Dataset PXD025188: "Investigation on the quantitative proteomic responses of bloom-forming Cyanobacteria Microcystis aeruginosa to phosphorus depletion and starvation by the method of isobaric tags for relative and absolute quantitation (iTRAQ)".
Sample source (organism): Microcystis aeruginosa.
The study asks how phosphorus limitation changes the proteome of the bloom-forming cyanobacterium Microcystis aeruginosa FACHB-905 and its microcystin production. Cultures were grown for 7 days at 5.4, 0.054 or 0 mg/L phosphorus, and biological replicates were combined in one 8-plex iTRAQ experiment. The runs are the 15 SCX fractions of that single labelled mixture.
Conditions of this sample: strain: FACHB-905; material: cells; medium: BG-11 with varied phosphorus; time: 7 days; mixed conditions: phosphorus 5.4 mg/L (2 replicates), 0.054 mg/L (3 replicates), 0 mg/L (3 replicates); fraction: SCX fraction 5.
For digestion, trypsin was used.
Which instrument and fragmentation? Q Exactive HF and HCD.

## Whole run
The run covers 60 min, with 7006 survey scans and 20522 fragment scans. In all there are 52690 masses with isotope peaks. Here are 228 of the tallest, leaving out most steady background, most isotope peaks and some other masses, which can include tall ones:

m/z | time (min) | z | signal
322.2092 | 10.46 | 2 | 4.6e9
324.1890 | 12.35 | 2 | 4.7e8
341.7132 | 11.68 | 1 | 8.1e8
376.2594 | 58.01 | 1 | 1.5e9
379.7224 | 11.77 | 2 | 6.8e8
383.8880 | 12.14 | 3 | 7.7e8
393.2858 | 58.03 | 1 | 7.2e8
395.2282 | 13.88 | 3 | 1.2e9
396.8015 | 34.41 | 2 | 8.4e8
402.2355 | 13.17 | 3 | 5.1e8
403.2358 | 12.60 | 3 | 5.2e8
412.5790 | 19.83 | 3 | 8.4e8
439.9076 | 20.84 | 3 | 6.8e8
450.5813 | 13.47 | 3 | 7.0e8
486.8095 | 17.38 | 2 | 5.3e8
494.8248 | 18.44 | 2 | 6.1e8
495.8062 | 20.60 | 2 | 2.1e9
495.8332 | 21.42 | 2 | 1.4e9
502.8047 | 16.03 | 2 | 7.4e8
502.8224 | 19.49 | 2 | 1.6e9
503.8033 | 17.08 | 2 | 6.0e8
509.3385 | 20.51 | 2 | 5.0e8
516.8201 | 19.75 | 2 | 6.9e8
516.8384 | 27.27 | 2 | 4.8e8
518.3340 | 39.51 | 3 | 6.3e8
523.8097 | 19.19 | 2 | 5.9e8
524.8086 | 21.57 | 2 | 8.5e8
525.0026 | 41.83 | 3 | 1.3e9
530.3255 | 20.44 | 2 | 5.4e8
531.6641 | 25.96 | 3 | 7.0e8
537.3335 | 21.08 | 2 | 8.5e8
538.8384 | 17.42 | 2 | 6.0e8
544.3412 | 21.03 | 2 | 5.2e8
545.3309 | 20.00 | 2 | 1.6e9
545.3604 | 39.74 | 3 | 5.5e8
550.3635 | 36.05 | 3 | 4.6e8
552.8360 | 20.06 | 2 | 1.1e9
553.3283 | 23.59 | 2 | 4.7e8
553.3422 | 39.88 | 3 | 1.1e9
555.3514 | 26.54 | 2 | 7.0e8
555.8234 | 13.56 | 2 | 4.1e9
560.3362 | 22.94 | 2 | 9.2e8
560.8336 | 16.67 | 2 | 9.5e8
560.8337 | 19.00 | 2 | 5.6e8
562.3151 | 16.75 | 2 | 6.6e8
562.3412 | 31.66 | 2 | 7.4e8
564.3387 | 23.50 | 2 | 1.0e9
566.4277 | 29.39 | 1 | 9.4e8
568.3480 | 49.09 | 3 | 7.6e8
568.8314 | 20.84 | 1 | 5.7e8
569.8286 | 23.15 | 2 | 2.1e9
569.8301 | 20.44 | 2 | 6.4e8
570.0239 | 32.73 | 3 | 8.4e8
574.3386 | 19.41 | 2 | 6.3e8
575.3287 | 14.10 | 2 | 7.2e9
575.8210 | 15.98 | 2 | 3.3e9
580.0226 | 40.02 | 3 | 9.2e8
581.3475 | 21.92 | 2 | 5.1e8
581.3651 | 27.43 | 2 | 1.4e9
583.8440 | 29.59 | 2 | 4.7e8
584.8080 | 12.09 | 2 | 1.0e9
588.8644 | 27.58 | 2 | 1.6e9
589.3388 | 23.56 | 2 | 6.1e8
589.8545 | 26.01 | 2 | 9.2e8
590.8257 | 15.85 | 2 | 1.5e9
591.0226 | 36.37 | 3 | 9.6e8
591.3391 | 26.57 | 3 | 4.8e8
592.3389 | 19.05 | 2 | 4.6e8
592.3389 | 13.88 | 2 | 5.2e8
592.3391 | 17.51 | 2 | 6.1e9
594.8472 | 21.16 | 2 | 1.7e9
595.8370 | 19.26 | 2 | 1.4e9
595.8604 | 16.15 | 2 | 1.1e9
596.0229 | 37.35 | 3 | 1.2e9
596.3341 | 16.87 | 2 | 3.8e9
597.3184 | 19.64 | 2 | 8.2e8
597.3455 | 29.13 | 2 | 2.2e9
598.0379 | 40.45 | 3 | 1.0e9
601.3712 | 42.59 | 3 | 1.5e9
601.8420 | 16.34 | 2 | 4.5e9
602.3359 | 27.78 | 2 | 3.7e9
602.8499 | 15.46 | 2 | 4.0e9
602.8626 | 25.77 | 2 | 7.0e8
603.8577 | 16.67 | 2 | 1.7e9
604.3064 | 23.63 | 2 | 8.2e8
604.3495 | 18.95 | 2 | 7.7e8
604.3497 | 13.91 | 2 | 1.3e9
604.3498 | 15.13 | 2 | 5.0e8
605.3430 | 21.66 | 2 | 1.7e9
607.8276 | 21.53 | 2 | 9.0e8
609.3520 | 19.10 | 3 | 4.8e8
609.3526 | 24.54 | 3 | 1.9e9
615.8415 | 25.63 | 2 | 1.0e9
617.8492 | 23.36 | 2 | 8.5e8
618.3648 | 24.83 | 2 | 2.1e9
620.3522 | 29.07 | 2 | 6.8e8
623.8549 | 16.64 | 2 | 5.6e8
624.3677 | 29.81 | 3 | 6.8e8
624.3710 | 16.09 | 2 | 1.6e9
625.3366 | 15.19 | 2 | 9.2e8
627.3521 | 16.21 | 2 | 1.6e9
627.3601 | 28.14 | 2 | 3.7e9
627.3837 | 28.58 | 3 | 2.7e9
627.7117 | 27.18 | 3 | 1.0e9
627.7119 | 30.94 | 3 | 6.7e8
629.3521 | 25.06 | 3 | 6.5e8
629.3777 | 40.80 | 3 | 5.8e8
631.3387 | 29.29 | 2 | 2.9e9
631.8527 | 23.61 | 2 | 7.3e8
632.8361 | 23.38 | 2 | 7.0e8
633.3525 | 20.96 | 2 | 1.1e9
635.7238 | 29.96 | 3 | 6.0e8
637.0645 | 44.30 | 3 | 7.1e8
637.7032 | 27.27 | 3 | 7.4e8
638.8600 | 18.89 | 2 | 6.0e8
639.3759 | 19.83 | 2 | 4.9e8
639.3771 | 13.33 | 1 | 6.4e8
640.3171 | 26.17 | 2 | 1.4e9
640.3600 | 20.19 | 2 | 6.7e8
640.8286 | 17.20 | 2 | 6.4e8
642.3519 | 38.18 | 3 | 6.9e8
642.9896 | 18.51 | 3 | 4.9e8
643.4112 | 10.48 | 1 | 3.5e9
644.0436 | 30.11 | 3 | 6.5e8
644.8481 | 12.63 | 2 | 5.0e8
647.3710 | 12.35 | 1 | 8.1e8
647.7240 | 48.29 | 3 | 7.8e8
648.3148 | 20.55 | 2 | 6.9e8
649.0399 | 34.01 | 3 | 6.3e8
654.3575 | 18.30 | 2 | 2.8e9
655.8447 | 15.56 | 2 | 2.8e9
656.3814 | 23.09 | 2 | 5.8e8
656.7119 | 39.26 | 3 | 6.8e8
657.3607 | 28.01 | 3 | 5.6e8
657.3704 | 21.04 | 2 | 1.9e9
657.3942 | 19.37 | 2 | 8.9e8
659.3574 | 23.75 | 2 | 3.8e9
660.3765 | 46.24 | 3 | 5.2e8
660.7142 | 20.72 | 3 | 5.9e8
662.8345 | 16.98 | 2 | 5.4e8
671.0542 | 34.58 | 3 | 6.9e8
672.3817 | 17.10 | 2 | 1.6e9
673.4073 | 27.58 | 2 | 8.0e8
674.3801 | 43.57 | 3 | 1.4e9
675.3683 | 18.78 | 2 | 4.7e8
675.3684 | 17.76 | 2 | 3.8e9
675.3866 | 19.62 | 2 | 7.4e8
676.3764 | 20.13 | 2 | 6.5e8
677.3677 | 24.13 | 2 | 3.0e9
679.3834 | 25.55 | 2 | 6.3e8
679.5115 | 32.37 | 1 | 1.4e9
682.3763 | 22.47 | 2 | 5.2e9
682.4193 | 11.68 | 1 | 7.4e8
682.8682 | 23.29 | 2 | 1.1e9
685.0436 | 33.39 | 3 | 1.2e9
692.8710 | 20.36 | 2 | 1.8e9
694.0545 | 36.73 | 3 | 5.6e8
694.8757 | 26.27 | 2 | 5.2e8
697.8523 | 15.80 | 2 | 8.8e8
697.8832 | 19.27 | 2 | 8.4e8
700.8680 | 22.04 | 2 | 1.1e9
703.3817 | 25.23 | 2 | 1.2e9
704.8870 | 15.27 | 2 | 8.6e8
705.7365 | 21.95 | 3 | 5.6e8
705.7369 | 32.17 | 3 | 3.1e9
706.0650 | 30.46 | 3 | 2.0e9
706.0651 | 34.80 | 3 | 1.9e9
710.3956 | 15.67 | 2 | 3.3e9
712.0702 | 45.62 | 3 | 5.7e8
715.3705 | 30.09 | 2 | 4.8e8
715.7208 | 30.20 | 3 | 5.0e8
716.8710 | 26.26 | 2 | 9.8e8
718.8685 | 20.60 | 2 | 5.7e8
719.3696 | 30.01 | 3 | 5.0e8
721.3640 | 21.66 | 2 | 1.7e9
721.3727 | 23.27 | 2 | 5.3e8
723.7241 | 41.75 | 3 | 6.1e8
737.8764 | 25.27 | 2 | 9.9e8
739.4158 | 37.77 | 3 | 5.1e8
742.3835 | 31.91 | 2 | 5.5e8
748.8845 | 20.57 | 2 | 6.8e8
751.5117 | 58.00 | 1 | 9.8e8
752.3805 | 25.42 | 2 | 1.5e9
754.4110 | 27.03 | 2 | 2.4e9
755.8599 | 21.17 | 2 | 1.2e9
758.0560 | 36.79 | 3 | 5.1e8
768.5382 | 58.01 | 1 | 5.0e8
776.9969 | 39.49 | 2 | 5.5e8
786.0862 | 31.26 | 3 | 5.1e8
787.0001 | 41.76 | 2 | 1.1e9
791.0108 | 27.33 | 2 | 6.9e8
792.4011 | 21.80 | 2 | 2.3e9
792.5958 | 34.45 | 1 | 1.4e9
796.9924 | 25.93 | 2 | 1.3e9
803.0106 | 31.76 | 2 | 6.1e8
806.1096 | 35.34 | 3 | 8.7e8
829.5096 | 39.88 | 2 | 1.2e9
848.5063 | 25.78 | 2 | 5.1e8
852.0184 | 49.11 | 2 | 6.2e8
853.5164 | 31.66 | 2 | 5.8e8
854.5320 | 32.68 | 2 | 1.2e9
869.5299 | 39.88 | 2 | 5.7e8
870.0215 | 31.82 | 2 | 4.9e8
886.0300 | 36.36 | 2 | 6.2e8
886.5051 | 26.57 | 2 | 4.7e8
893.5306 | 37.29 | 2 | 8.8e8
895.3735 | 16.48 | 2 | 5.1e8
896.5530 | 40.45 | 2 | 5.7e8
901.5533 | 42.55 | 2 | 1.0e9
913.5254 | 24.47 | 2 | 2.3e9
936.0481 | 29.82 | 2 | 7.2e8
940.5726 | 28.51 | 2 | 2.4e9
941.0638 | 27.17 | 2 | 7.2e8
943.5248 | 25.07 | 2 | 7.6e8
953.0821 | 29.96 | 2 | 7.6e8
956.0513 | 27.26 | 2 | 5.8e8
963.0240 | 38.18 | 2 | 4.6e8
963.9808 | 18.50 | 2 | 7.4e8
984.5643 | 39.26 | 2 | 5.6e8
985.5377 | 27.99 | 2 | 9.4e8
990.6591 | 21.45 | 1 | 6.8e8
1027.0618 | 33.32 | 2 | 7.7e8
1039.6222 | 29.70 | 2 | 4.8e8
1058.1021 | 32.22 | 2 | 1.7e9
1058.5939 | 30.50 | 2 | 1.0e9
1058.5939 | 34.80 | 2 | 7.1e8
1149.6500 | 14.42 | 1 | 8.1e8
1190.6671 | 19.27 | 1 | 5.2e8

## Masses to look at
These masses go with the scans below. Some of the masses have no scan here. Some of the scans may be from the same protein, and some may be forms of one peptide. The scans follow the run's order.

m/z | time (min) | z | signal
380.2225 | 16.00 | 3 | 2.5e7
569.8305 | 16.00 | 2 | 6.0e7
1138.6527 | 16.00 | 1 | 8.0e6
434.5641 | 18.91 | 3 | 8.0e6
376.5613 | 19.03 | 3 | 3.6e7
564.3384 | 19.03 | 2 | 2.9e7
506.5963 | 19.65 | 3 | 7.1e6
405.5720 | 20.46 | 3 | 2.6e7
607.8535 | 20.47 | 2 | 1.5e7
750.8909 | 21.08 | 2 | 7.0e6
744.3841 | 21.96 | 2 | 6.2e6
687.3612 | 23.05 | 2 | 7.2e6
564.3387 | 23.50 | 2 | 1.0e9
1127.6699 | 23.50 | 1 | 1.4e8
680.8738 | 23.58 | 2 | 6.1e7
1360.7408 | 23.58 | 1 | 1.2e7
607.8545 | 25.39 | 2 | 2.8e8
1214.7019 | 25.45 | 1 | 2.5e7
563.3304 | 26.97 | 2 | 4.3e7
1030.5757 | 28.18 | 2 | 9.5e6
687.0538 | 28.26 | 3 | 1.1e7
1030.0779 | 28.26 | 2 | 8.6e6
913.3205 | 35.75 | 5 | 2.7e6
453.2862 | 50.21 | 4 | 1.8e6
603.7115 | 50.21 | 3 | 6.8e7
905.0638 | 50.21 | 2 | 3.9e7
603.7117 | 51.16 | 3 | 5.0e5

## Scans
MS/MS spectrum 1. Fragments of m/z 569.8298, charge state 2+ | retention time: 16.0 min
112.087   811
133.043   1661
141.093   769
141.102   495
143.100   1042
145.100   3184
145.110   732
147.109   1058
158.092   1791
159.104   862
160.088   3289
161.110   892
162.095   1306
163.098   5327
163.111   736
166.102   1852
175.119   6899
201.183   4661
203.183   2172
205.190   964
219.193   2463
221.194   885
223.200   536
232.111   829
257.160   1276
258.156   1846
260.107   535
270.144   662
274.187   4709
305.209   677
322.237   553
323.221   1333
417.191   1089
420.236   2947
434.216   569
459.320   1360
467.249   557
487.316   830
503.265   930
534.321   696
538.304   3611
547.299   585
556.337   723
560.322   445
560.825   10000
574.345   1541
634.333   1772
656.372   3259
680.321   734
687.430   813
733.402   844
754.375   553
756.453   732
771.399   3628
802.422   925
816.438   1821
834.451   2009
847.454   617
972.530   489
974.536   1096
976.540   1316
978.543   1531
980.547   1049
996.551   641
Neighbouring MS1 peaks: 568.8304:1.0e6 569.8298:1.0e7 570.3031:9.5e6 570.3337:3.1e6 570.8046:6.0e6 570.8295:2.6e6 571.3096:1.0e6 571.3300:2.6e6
Peak assignments:
175.119 → y1+ +R
274.187 → y2+ +V
434.216 → y3+ +C(cam)
547.299 → y4+ +L
634.333 → y5+ +S
733.402 → y6+ +V
158.092 → y1-NH3+
257.160 → y2-NH3+
417.191 → y3-NH3+
487.316 → b2-H2O+
574.345 → b3-H2O+
687.430 → b4-H2O+
847.454 → b5-H2O+
560.825 → prec-H2O++
112.087 → immonium R-NH3
133.043 → immonium C(cam)
Sequence: (itraq8)-TVSLC(cam)VR - 99%

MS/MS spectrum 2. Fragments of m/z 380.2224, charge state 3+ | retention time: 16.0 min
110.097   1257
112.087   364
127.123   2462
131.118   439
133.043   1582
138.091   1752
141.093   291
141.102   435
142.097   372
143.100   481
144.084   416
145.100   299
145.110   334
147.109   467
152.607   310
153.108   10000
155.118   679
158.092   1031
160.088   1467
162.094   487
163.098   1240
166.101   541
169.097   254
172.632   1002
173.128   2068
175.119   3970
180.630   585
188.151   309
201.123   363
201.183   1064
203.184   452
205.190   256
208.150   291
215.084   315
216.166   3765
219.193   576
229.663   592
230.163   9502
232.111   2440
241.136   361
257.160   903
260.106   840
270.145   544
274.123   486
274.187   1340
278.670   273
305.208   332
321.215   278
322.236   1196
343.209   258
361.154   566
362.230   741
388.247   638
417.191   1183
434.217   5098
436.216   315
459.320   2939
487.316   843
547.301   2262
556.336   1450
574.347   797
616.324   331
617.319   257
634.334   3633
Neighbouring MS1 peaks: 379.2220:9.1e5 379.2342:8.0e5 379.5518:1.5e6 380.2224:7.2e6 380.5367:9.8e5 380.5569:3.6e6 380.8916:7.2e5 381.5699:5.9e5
The same neutral mass as scan 1, in a different charge state and at about the same time. Shared peaks include that scan's y1+, y2+, y3+, y4+ and y5+.
Peak assignments:
175.119 → y1+ +R
274.187 → y2+ +V
434.217 → y3+ +C(cam)
547.301 → y4+ +L
634.334 → y5+ +S
158.092 → y1-NH3+
257.160 → y2-NH3+
417.191 → y3-NH3+
616.324 → y5-H2O+
487.316 → b2-H2O+
574.347 → b3-H2O+
361.154 → internal SLC(cam)
112.087 → immonium R-NH3
133.043 → immonium C(cam)
Sequence: (itraq8)-TVSLC(cam)VR - 99%

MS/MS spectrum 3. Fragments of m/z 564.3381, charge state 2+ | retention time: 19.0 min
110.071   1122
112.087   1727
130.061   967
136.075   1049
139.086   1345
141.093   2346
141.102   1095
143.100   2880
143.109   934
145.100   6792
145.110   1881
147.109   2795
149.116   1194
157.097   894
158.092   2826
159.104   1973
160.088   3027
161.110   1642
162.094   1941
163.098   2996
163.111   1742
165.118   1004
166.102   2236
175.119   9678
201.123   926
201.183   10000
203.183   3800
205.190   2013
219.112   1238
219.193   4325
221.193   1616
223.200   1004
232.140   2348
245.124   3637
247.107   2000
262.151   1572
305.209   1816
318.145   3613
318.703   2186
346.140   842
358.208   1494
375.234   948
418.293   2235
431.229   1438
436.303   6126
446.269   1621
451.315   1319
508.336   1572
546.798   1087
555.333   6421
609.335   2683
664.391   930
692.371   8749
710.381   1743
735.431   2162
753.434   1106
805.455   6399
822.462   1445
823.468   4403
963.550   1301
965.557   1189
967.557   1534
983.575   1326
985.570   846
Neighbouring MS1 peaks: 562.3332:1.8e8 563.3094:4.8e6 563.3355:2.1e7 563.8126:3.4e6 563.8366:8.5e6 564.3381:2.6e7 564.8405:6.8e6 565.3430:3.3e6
Peak assignments:
175.119 → y1+ +R
262.151 → y2+ +S
375.234 → y3+ +I
446.269 → y4+ +A
609.335 → y5+ +Y
710.381 → y6+ +T
418.293 → b1+ +(itraq8)-L
753.434 → b4+ +TYA
158.092 → y1-NH3+
245.124 → y2-NH3+
358.208 → y3-NH3+
692.371 → y6-H2O+
664.391 → b3-H2O+
735.431 → b4-H2O+
555.333 → prec-H2O++
112.087 → immonium R-NH3
136.075 → immonium Y
Sequence: (itraq8)-LTYAISR - 99%

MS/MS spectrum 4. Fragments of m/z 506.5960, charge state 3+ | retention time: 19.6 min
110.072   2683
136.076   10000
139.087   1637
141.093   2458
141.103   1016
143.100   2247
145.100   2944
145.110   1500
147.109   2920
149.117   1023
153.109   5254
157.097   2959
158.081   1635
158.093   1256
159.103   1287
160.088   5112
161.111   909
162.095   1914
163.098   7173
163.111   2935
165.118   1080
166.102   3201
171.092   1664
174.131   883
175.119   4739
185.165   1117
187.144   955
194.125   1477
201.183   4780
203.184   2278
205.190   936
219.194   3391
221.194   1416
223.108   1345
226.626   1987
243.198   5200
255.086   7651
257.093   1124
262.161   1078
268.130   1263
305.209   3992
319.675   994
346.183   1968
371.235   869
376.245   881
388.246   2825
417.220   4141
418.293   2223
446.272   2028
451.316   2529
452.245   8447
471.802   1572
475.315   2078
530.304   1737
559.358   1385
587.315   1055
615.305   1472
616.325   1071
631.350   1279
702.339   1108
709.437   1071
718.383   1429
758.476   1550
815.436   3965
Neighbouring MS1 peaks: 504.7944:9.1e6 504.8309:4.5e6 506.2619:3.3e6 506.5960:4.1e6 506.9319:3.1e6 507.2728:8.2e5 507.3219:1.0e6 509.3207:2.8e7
Peak assignments:
175.119 → y1+ +R
346.183 → y3+ +GN
417.220 → y4+ +A
530.304 → y5+ +L
631.350 → y6+ +T
718.383 → y7+ +S
815.436 → y8+ +P
452.245 → b1+ +(itraq8)-M(ox)
615.305 → b2+ +Y
702.339 → b3+ +S
158.093 → y1-NH3+
587.315 → a2+
136.076 → immonium Y
Sequence: (itraq8)-M(ox)YSPSTLAGNR selected as M+1 - 99%

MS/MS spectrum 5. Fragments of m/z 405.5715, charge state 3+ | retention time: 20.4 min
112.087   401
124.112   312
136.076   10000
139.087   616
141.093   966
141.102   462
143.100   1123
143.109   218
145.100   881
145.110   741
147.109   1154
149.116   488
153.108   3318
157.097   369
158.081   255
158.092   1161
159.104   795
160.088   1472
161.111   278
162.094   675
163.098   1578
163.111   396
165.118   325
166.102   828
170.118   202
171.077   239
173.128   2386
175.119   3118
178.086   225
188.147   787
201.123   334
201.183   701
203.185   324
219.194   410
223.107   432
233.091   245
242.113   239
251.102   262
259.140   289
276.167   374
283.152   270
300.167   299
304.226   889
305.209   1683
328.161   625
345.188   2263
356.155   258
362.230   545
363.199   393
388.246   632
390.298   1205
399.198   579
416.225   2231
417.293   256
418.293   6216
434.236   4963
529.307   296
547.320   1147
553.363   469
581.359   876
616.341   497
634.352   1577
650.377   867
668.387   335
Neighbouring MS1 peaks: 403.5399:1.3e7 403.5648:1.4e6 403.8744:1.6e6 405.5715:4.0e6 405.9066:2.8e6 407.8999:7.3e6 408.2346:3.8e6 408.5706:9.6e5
Peak assignments:
175.119 → y1+ +R
276.167 → y2+ +T
363.199 → y3+ +S
434.236 → y4+ +A
547.320 → y5+ +I
634.352 → y6+ +S
418.293 → b1+ +(itraq8)-L
581.359 → b2+ +Y
668.387 → b3+ +S
158.092 → y1-NH3+
259.140 → y2-NH3+
345.188 → y3-H2O+
416.225 → y4-H2O+
529.307 → y5-H2O+
616.341 → y6-H2O+
650.377 → b3-H2O+
390.298 → a1+
553.363 → a2+
173.128 → internal SI-CO
201.123 → internal SI
223.107 → internal YS-CO
233.091 → internal YS-H2O
251.102 → internal YS
112.087 → immonium R-NH3
136.076 → immonium Y
Sequence: (itraq8)-LYSIASTR - 99%

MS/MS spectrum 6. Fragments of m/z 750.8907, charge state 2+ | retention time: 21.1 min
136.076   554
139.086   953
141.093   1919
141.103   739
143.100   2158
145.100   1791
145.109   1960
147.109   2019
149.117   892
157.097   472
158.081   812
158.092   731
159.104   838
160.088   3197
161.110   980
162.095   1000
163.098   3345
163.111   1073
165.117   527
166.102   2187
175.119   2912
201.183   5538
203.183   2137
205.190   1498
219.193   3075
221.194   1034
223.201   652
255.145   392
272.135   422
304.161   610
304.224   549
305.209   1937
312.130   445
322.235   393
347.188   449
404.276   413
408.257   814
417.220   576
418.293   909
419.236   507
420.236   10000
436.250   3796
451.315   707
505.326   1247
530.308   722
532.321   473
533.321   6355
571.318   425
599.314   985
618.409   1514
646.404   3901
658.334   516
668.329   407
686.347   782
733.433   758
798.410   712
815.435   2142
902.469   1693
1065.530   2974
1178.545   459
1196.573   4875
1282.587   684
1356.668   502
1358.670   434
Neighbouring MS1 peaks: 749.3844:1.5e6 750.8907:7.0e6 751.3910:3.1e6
Peak assignments:
175.119 → y1+ +R
417.220 → y4+ +AGN
530.308 → y5+ +L
815.435 → y8+ +PST
902.469 → y9+ +S
1065.530 → y10+ +Y
436.250 → b1+ +(itraq8)-M
599.314 → b2+ +Y
686.347 → b3+ +S
158.092 → y1-NH3+
272.135 → y2-NH3+
798.410 → y8-NH3+
668.329 → b3-H2O+
408.257 → a1+
571.318 → a2+
136.076 → immonium Y
Sequence: (itraq8)-MYSPSTLAGNR - 99%

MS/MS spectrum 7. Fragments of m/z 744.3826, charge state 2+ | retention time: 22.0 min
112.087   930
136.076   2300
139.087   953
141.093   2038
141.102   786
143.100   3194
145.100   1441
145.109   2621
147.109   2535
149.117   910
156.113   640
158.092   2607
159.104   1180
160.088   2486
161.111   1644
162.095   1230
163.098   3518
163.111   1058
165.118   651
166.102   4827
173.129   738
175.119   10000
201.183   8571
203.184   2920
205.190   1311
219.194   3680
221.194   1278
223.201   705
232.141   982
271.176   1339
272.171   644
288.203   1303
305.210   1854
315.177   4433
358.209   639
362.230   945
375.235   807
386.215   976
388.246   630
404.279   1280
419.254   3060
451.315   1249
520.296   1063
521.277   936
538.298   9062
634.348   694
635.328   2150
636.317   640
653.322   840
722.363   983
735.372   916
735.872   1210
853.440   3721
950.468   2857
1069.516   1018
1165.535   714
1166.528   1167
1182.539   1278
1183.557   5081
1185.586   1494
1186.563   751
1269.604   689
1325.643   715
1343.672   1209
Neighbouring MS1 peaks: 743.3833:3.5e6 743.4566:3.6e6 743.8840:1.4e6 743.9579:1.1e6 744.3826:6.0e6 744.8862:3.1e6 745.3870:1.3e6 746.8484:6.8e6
Peak assignments:
175.119 → y1+ +R
288.203 → y2+ +I
375.235 → y3+ +S
538.298 → y4+ +Y
653.322 → y5+ +D
853.440 → y7+ +SL
1069.516 → y9+ +TD
419.254 → b1+ +(itraq8)-N
520.296 → b2+ +T
635.328 → b3+ +D
722.363 → b4+ +S
950.468 → b6+ +LD
158.092 → y1-NH3+
271.176 → y2-NH3+
358.209 → y3-NH3+
521.277 → y4-NH3+
735.372 → prec-H2O++
735.872 → prec-NH3++
112.087 → immonium R-NH3
136.076 → immonium Y
305.210 → whole tag
Sequence: (itraq8)-NTDSLDYSIR - 99%

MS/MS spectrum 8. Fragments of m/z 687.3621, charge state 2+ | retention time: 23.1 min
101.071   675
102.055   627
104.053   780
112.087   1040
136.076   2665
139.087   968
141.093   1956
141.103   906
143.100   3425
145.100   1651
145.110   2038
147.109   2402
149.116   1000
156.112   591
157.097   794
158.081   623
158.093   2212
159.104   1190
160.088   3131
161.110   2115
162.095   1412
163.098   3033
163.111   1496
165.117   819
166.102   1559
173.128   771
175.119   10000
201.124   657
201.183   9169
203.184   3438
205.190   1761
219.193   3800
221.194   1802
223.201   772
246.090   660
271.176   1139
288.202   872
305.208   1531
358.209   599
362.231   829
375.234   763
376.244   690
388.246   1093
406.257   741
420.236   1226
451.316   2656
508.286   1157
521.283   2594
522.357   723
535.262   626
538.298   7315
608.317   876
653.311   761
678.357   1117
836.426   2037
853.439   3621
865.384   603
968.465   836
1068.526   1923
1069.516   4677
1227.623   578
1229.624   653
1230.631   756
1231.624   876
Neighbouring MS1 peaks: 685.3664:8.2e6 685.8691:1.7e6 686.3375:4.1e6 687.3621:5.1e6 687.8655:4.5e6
Against scan 7, this peptide measures about 114.04 Da lighter. The peaks in common include that scan's y1+, y2+, y3+, y4+ and y7+. Moved by the same mass: that scan's b2+ to 406.257 (b1+ here), b3+ to 521.283 (b2+ here), b4+ to 608.317 (b3+ here), b6+ to 836.426 (b5+ here).
Peak assignments:
175.119 → y1+ +R
288.202 → y2+ +I
375.234 → y3+ +S
538.298 → y4+ +Y
853.439 → y7+ +SLD
968.465 → y8+ +D
406.257 → b1+ +(itraq8)-T
521.283 → b2+ +D
608.317 → b3+ +S
836.426 → b5+ +LD
158.093 → y1-NH3+
271.176 → y2-NH3+
358.209 → y3-NH3+
678.357 → prec-H2O++
112.087 → immonium R-NH3
136.076 → immonium Y
Sequence: (itraq8)-TDSLDYSIR - 99%

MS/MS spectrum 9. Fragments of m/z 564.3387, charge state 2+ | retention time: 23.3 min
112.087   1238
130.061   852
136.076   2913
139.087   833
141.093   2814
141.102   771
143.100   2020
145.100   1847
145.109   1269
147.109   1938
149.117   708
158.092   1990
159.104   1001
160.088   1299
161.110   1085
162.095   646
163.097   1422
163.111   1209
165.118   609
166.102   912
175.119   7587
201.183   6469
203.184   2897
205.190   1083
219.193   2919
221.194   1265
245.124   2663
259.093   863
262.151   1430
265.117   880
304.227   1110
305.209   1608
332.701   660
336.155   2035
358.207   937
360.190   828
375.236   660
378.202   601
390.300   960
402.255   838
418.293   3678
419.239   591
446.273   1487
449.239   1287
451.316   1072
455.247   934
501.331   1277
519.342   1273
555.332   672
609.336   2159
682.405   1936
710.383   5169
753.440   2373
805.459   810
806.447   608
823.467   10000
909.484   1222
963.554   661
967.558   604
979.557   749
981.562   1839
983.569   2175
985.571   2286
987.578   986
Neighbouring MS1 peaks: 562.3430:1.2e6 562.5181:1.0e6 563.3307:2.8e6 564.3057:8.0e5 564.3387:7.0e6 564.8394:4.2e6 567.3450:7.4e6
Same precursor as scan 3, but 4 min later. The peaks in common include scan 3's b1+, b4+, y1+, y2+, y3+, y4+, y5+ and y6+.
Peak assignments:
175.119 → y1+ +R
262.151 → y2+ +S
375.236 → y3+ +I
446.273 → y4+ +A
609.336 → y5+ +Y
710.383 → y6+ +T
418.293 → b1+ +(itraq8)-L
519.342 → b2+ +T
682.405 → b3+ +Y
753.440 → b4+ +A
158.092 → y1-NH3+
245.124 → y2-NH3+
358.207 → y3-NH3+
501.331 → b2-H2O+
390.300 → a1+
555.332 → prec-H2O++
336.155 → internal TYA
449.239 → internal TYAI
112.087 → immonium R-NH3
136.076 → immonium Y
Sequence: (itraq8)-LTYAISR - 99%

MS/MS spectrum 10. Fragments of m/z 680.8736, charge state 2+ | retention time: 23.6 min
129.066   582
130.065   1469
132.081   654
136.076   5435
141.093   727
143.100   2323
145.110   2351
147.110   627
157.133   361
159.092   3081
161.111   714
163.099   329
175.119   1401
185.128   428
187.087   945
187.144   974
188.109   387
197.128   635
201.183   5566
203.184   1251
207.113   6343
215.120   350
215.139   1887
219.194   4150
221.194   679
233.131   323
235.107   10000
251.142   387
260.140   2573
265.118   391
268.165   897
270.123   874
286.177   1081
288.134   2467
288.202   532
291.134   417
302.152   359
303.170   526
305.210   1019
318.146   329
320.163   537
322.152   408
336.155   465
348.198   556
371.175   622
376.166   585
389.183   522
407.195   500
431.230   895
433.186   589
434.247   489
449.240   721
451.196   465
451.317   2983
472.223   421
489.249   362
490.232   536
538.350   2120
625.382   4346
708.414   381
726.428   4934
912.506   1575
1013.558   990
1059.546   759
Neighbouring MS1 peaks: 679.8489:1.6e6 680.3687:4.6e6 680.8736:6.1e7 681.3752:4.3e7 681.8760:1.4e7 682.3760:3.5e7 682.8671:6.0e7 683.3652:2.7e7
Peak assignments:
451.317 → y1+ +K(itraq8)
538.350 → y2+ +S
625.382 → y3+ +S
726.428 → y4+ +T
912.506 → y5+ +W
1013.558 → y6+ +T
235.107 → b2+ +YA
449.240 → b4+ +IT
708.414 → y4-H2O+
431.230 → b4-H2O+
207.113 → a2+
157.133 → internal AI-CO
185.128 → internal AI
187.144 → internal IT-CO
197.128 → internal IT-H2O
215.139 → internal IT
260.140 → internal TW-CO
268.165 → internal AIT-H2O
270.123 → internal TW-H2O
286.177 → internal AIT
288.134 → internal TW
389.183 → internal TWT
136.076 → immonium Y
159.092 → immonium W
305.210 → whole tag
Sequence: YAITWTSSK(itraq8) - 99%

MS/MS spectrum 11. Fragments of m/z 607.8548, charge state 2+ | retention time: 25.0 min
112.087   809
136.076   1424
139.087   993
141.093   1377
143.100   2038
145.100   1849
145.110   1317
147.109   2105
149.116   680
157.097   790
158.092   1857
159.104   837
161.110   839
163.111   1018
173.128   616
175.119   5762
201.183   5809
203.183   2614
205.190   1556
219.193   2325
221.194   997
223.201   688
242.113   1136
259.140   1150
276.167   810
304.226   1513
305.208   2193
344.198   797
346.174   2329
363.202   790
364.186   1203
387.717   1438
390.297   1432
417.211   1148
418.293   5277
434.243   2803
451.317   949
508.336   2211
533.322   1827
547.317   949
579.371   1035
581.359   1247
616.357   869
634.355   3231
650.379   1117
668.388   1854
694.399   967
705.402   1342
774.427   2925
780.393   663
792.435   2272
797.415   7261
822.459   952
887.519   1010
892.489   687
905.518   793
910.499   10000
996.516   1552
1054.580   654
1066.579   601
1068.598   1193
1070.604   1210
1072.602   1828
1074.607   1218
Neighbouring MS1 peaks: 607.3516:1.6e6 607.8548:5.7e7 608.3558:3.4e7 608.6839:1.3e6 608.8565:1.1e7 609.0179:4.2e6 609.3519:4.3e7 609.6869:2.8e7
The same neutral mass as scan 5, in a different charge state, but 5 min later. Recurring here: scan 5's b2+, b3+, y1+, y2+, y3+, y4+, y5+ and y6+.
Peak assignments:
175.119 → y1+ +R
276.167 → y2+ +T
363.202 → y3+ +S
434.243 → y4+ +A
547.317 → y5+ +I
634.355 → y6+ +S
797.415 → y7+ +Y
418.293 → b1+ +(itraq8)-L
581.359 → b2+ +Y
668.388 → b3+ +S
158.092 → y1-NH3+
259.140 → y2-NH3+
346.174 → y3-NH3+
417.211 → y4-NH3+
780.393 → y7-NH3+
650.379 → b3-H2O+
390.297 → a1+
364.186 → internal YSI
112.087 → immonium R-NH3
136.076 → immonium Y
Sequence: (itraq8)-LYSIASTR - 99%

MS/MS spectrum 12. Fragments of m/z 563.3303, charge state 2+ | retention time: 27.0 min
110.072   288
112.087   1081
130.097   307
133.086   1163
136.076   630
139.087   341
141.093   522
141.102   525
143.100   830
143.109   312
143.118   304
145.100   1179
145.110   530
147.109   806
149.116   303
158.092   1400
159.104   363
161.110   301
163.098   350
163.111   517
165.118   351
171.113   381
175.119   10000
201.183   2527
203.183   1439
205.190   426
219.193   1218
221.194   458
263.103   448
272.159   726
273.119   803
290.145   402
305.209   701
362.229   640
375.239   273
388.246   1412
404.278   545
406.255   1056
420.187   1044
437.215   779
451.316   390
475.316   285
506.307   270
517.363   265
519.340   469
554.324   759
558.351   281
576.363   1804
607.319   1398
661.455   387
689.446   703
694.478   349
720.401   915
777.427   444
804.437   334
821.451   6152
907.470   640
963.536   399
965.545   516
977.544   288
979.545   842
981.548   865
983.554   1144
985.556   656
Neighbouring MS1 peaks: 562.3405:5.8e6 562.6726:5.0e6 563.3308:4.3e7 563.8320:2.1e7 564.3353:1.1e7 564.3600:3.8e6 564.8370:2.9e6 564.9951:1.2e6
Peak assignments:
175.119 → y1+ +R
290.145 → y2+ +D
437.215 → y3+ +F
607.319 → y5+ +GI
720.401 → y6+ +I
406.255 → b1+ +(itraq8)-T
519.340 → b2+ +I
576.363 → b3+ +G
689.446 → b4+ +I
158.092 → y1-NH3+
273.119 → y2-NH3+
420.187 → y3-NH3+
558.351 → b3-H2O+
661.455 → a4+
554.324 → prec-H2O++
112.087 → immonium R-NH3
305.209 → whole tag
Sequence: (itraq8)-TIGIFDR - 99%

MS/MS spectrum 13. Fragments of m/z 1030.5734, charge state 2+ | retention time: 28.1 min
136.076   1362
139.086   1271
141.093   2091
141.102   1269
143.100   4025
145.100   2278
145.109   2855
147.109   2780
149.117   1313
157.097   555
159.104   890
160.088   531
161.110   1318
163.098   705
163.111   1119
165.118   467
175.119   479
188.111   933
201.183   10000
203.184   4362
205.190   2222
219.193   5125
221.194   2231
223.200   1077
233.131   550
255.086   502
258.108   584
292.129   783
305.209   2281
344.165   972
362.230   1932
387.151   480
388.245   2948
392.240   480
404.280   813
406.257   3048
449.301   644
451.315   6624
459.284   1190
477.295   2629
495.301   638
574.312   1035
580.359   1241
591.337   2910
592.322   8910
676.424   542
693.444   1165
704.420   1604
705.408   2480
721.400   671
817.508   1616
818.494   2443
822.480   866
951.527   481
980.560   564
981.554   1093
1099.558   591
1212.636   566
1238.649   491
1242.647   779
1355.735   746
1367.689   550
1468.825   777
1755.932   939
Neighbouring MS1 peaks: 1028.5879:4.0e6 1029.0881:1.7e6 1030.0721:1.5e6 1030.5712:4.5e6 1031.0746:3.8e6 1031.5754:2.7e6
Peak assignments:
451.315 → y1+ +K(itraq8)
580.359 → y2+ +E
693.444 → y3+ +L
822.480 → y4+ +E
951.527 → y5+ +E
1242.647 → y7+ +YQ
1355.735 → y8+ +L
1468.825 → y9+ +I
406.257 → b1+ +(itraq8)-T
477.295 → b2+ +A
592.322 → b3+ +N(deam)
705.408 → b4+ +I
818.494 → b5+ +L
981.554 → b6+ +Y
1238.649 → b8+ +QE
1367.689 → b9+ +E
676.424 → y3-NH3+
459.284 → b2-H2O+
574.312 → b3-H2O+
449.301 → a2+
387.151 → internal QEE
136.076 → immonium Y
305.209 → whole tag
Sequence: (itraq8)-TAN(deam)ILYQEELEK(itraq8) - 99%

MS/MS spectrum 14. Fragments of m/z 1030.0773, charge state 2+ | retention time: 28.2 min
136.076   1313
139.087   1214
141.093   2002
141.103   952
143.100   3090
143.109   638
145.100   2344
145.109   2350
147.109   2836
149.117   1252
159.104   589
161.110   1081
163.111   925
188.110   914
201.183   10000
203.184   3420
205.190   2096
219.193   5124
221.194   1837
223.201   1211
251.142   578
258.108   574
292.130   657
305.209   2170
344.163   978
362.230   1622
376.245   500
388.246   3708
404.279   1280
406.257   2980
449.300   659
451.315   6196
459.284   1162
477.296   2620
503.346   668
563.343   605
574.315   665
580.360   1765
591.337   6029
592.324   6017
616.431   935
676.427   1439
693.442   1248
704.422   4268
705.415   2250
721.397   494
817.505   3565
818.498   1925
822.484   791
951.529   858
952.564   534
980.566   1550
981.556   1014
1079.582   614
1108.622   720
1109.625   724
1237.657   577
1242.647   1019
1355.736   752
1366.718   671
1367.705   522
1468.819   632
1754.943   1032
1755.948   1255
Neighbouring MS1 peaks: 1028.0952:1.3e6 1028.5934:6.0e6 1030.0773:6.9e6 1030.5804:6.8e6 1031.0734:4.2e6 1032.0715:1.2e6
Against scan 13, the neutral mass is about 0.99 Da lighter. Shared peaks include scan 13's y1+, y2+, y3+, y4+, y5+, y7+, y8+ and y9+. Moved by the same mass: that scan's b3+ to 591.337, b4+ to 704.422, b5+ to 817.505, b6+ to 980.566, b8+ to 1237.657.
Peak assignments:
451.315 → y1+ +K(itraq8)
580.360 → y2+ +E
693.442 → y3+ +L
822.484 → y4+ +E
951.529 → y5+ +E
1079.582 → y6+ +Q
1242.647 → y7+ +Y
1355.736 → y8+ +L
1468.819 → y9+ +I
406.257 → b1+ +(itraq8)-T
477.296 → b2+ +A
591.337 → b3+ +N
704.422 → b4+ +I
817.505 → b5+ +L
980.566 → b6+ +Y
1108.622 → b7+ +Q
1237.657 → b8+ +E
1366.718 → b9+ +E
459.284 → b2-H2O+
574.315 → b3-NH3+
449.300 → a2+
563.343 → a3+
676.427 → a4+
136.076 → immonium Y
305.209 → whole tag
1109.625 → b7+ isotope
Sequence: (itraq8)-TANILYQEELEK(itraq8) - 99%

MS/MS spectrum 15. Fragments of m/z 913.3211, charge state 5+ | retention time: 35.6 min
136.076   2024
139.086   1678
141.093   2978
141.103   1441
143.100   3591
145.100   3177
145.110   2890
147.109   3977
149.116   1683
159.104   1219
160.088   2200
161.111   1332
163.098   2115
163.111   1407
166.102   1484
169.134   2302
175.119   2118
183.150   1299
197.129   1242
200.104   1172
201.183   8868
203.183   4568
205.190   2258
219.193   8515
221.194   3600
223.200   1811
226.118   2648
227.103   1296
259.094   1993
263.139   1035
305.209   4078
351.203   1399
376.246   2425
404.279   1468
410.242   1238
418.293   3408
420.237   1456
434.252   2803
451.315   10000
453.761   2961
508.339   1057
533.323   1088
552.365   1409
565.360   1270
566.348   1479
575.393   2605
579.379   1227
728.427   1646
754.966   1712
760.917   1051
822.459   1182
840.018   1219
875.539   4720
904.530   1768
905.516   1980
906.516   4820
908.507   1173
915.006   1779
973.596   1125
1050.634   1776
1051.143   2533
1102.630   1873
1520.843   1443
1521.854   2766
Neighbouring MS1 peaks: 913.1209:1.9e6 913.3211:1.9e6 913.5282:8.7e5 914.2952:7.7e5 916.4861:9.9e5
Peak assignments:
451.315 → y1+ +K(itraq8)
552.365 → y2+ +T
906.516 → y5+ +PEQ
453.761 → y5++
1102.630 → y7+ +PV
418.293 → b1+ +(itraq8)-I
575.393 → b5++
754.966 → b8++ +PFN(deam)
840.018 → b10++ +GI
875.539 → b11++ +A
973.596 → b13++ +PV
1050.634 → b15-H2O++
305.209 → whole tag
1051.143 → b15-H2O++ isotope
Sequence: (itraq8)-IVSIK(itraq8)PFN(deam)GIAPVATVSSASTPQPIAQSSPVPEQTK(itraq8) selected as M+2 - 90%

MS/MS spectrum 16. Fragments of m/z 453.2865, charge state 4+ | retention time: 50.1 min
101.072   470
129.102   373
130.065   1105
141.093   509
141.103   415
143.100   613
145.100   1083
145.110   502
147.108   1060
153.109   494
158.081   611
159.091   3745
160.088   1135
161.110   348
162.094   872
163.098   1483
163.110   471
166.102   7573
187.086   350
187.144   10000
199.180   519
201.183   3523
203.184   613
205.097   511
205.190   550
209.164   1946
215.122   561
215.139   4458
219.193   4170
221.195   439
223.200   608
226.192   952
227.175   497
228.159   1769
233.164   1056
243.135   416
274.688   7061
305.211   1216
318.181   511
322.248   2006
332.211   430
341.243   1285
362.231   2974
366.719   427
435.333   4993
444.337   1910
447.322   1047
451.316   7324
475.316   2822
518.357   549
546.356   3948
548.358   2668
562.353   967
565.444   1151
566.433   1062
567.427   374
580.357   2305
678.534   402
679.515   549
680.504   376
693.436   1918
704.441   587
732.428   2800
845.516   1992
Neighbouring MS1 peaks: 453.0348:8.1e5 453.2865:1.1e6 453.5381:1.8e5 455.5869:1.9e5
Peak assignments:
451.316 → y1+ +K(itraq8)
274.688 → y2++ +P
362.231 → b1+ +(itraq8)-G
475.316 → b2+ +L
546.356 → b3+ +A
732.428 → b4+ +W
845.516 → b5+ +L
447.322 → a2+
518.357 → a3+
704.441 → a4+
318.181 → internal IFG
159.091 → immonium W
305.211 → whole tag
Sequence: (itraq8)-GLAWLIFGVPK(itraq8) selected as M+1 - 99%

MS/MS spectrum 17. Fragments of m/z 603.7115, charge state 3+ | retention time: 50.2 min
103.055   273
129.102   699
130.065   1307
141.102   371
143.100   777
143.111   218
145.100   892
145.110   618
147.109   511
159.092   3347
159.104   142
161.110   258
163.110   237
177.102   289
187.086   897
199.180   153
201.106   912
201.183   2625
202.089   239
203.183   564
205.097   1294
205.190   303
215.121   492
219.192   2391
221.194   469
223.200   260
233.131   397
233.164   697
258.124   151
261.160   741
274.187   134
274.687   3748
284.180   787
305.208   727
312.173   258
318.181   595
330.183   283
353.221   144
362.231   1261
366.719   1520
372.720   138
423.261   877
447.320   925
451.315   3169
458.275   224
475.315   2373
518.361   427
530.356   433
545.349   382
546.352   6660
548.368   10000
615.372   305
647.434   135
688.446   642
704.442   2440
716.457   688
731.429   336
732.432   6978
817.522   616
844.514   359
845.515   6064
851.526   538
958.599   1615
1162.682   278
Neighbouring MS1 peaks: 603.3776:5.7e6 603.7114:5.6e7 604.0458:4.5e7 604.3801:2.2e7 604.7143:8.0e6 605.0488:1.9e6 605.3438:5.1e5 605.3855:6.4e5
Peak assignments:
451.315 → y1+ +K(itraq8)
548.368 → y2+ +P
274.687 → y2++
647.434 → y3+ +V
851.526 → y5+ +FG
362.231 → b1+ +(itraq8)-G
475.315 → b2+ +L
546.352 → b3+ +A
732.432 → b4+ +W
845.515 → b5+ +L
958.599 → b6+ +I
1162.682 → b8+ +FG
530.356 → y2-H2O+
447.320 → a2+
518.361 → a3+
817.522 → a5+
177.102 → internal FG-CO
205.097 → internal FG
233.164 → internal IF-CO
258.124 → internal AW
261.160 → internal IF
318.181 → internal IFG
159.092 → immonium W
305.208 → whole tag
Sequence: (itraq8)-GLAWLIFGVPK(itraq8) - 99%

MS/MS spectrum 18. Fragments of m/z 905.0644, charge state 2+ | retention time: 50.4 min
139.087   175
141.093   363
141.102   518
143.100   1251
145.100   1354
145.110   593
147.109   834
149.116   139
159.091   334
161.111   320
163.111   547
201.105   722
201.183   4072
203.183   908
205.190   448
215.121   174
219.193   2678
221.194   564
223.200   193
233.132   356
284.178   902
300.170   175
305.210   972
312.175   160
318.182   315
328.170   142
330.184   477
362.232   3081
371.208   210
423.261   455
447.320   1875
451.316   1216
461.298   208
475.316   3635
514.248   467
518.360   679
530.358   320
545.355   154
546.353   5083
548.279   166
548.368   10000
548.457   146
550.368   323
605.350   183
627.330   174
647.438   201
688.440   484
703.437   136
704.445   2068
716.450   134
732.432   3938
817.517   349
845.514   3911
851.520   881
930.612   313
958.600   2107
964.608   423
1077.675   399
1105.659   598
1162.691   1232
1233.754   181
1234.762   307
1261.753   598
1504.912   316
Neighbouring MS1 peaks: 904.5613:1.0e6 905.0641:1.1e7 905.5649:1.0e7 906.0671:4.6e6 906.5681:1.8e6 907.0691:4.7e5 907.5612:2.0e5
The same neutral mass as scan 17, in a different charge state and at about the same time. Recurring here: scan 17's b4+, b5+, b6+, b8+, y1+, y2+, y3+ and y5+.
Peak assignments:
451.316 → y1+ +K(itraq8)
548.368 → y2+ +P
647.438 → y3+ +V
851.520 → y5+ +FG
964.608 → y6+ +I
362.232 → b1+ +(itraq8)-G
475.316 → b2+ +L
546.353 → b3+ +A
732.432 → b4+ +W
845.514 → b5+ +L
958.600 → b6+ +I
1105.659 → b7+ +F
1162.691 → b8+ +G
1261.753 → b9+ +V
530.358 → y2-H2O+
447.320 → a2+
518.360 → a3+
817.517 → a5+
1077.675 → a7+
1233.754 → a9+
300.170 → internal WL
318.182 → internal IFG
371.208 → internal LAW
159.091 → immonium W
305.210 → whole tag
Sequence: (itraq8)-GLAWLIFGVPK(itraq8) - 99%

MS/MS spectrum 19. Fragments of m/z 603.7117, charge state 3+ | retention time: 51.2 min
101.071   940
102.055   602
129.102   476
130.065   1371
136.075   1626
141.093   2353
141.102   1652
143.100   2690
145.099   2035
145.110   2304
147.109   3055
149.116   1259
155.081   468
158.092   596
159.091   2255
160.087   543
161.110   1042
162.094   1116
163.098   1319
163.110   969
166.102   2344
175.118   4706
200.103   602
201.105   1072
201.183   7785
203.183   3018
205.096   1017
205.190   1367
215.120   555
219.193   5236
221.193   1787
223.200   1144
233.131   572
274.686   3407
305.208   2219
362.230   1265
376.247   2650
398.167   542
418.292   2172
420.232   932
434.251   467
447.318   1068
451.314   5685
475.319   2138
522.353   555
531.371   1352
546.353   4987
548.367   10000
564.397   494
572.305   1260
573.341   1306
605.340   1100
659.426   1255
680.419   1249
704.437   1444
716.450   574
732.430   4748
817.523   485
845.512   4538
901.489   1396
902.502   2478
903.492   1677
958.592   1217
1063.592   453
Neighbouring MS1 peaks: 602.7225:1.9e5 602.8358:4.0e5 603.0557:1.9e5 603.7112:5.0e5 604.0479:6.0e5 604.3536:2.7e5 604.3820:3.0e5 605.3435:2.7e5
The same precursor as scan 17. The peaks in common include scan 17's b2+, b3+, b4+, b5+, b6+, y1+, y2+ and y2++.
Peak assignments:
451.314 → y1+ +K(itraq8)
548.367 → y2+ +P
274.686 → y2++
362.230 → b1+ +(itraq8)-G
475.319 → b2+ +L
546.353 → b3+ +A
732.430 → b4+ +W
845.512 → b5+ +L
958.592 → b6+ +I
447.318 → a2+
704.437 → a4+
817.523 → a5+
159.091 → immonium W
305.208 → whole tag
Sequence: (itraq8)-GLAWLIFGVPK(itraq8) - 99%

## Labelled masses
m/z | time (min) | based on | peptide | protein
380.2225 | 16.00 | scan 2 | (itraq8)-TVSLC(cam)VR | petH
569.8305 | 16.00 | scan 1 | (itraq8)-TVSLC(cam)VR | petH
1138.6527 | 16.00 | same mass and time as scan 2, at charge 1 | (itraq8)-TVSLC(cam)VR | petH
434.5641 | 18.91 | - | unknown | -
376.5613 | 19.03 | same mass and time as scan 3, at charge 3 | (itraq8)-LTYAISR | petH
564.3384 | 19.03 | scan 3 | (itraq8)-LTYAISR | petH
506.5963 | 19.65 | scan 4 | (itraq8)-M(ox)YSPSTLAGNR selected as M+1 | petH
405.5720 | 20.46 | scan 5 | (itraq8)-LYSIASTR | petH
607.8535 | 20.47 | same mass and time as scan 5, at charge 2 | (itraq8)-LYSIASTR | petH
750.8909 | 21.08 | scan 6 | (itraq8)-MYSPSTLAGNR | petH
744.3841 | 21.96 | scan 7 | (itraq8)-NTDSLDYSIR | petH
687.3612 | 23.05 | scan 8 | (itraq8)-TDSLDYSIR | petH
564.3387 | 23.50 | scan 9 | (itraq8)-LTYAISR | petH
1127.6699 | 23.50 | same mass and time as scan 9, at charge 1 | (itraq8)-LTYAISR | petH
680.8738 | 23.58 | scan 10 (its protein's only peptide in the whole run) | YAITWTSSK(itraq8) | psaD (rests on one peptide)
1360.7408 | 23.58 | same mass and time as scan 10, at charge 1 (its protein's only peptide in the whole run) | YAITWTSSK(itraq8) | psaD (rests on one peptide)
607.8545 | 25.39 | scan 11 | (itraq8)-LYSIASTR | petH
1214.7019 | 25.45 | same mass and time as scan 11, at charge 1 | (itraq8)-LYSIASTR | petH
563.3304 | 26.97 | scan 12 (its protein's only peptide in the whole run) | (itraq8)-TIGIFDR | Polyphosphate kinase-2-related domain-containing protein (B0JL70) (rests on one peptide)
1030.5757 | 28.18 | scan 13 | (itraq8)-TAN(deam)ILYQEELEK(itraq8) | petH
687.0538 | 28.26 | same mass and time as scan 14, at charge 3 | (itraq8)-TANILYQEELEK(itraq8) | petH
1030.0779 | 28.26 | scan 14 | (itraq8)-TANILYQEELEK(itraq8) | petH
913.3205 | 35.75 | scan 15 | (itraq8)-IVSIK(itraq8)PFN(deam)GIAPVATVSSASTPQPIAQSSPVPEQTK(itraq8) selected as M+2 | petH
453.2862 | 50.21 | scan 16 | (itraq8)-GLAWLIFGVPK(itraq8) selected as M+1 | petH
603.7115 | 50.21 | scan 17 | (itraq8)-GLAWLIFGVPK(itraq8) | petH
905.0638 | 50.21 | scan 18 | (itraq8)-GLAWLIFGVPK(itraq8) | petH
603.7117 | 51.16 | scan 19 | (itraq8)-GLAWLIFGVPK(itraq8) | petH

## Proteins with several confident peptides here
- Scans 1, 2, 3, 4, 5, 6, 7, 8, 9, 11, 13, 14, 15, 16, 17, 18 and 19: 9 peptides of Ferredoxin--NADP reductase (petH, B0JT35). These scans cover residues 1-11, 25-34, 62-97, 178-185, 194-200, 281-303 and 314-320 of its 399 residues.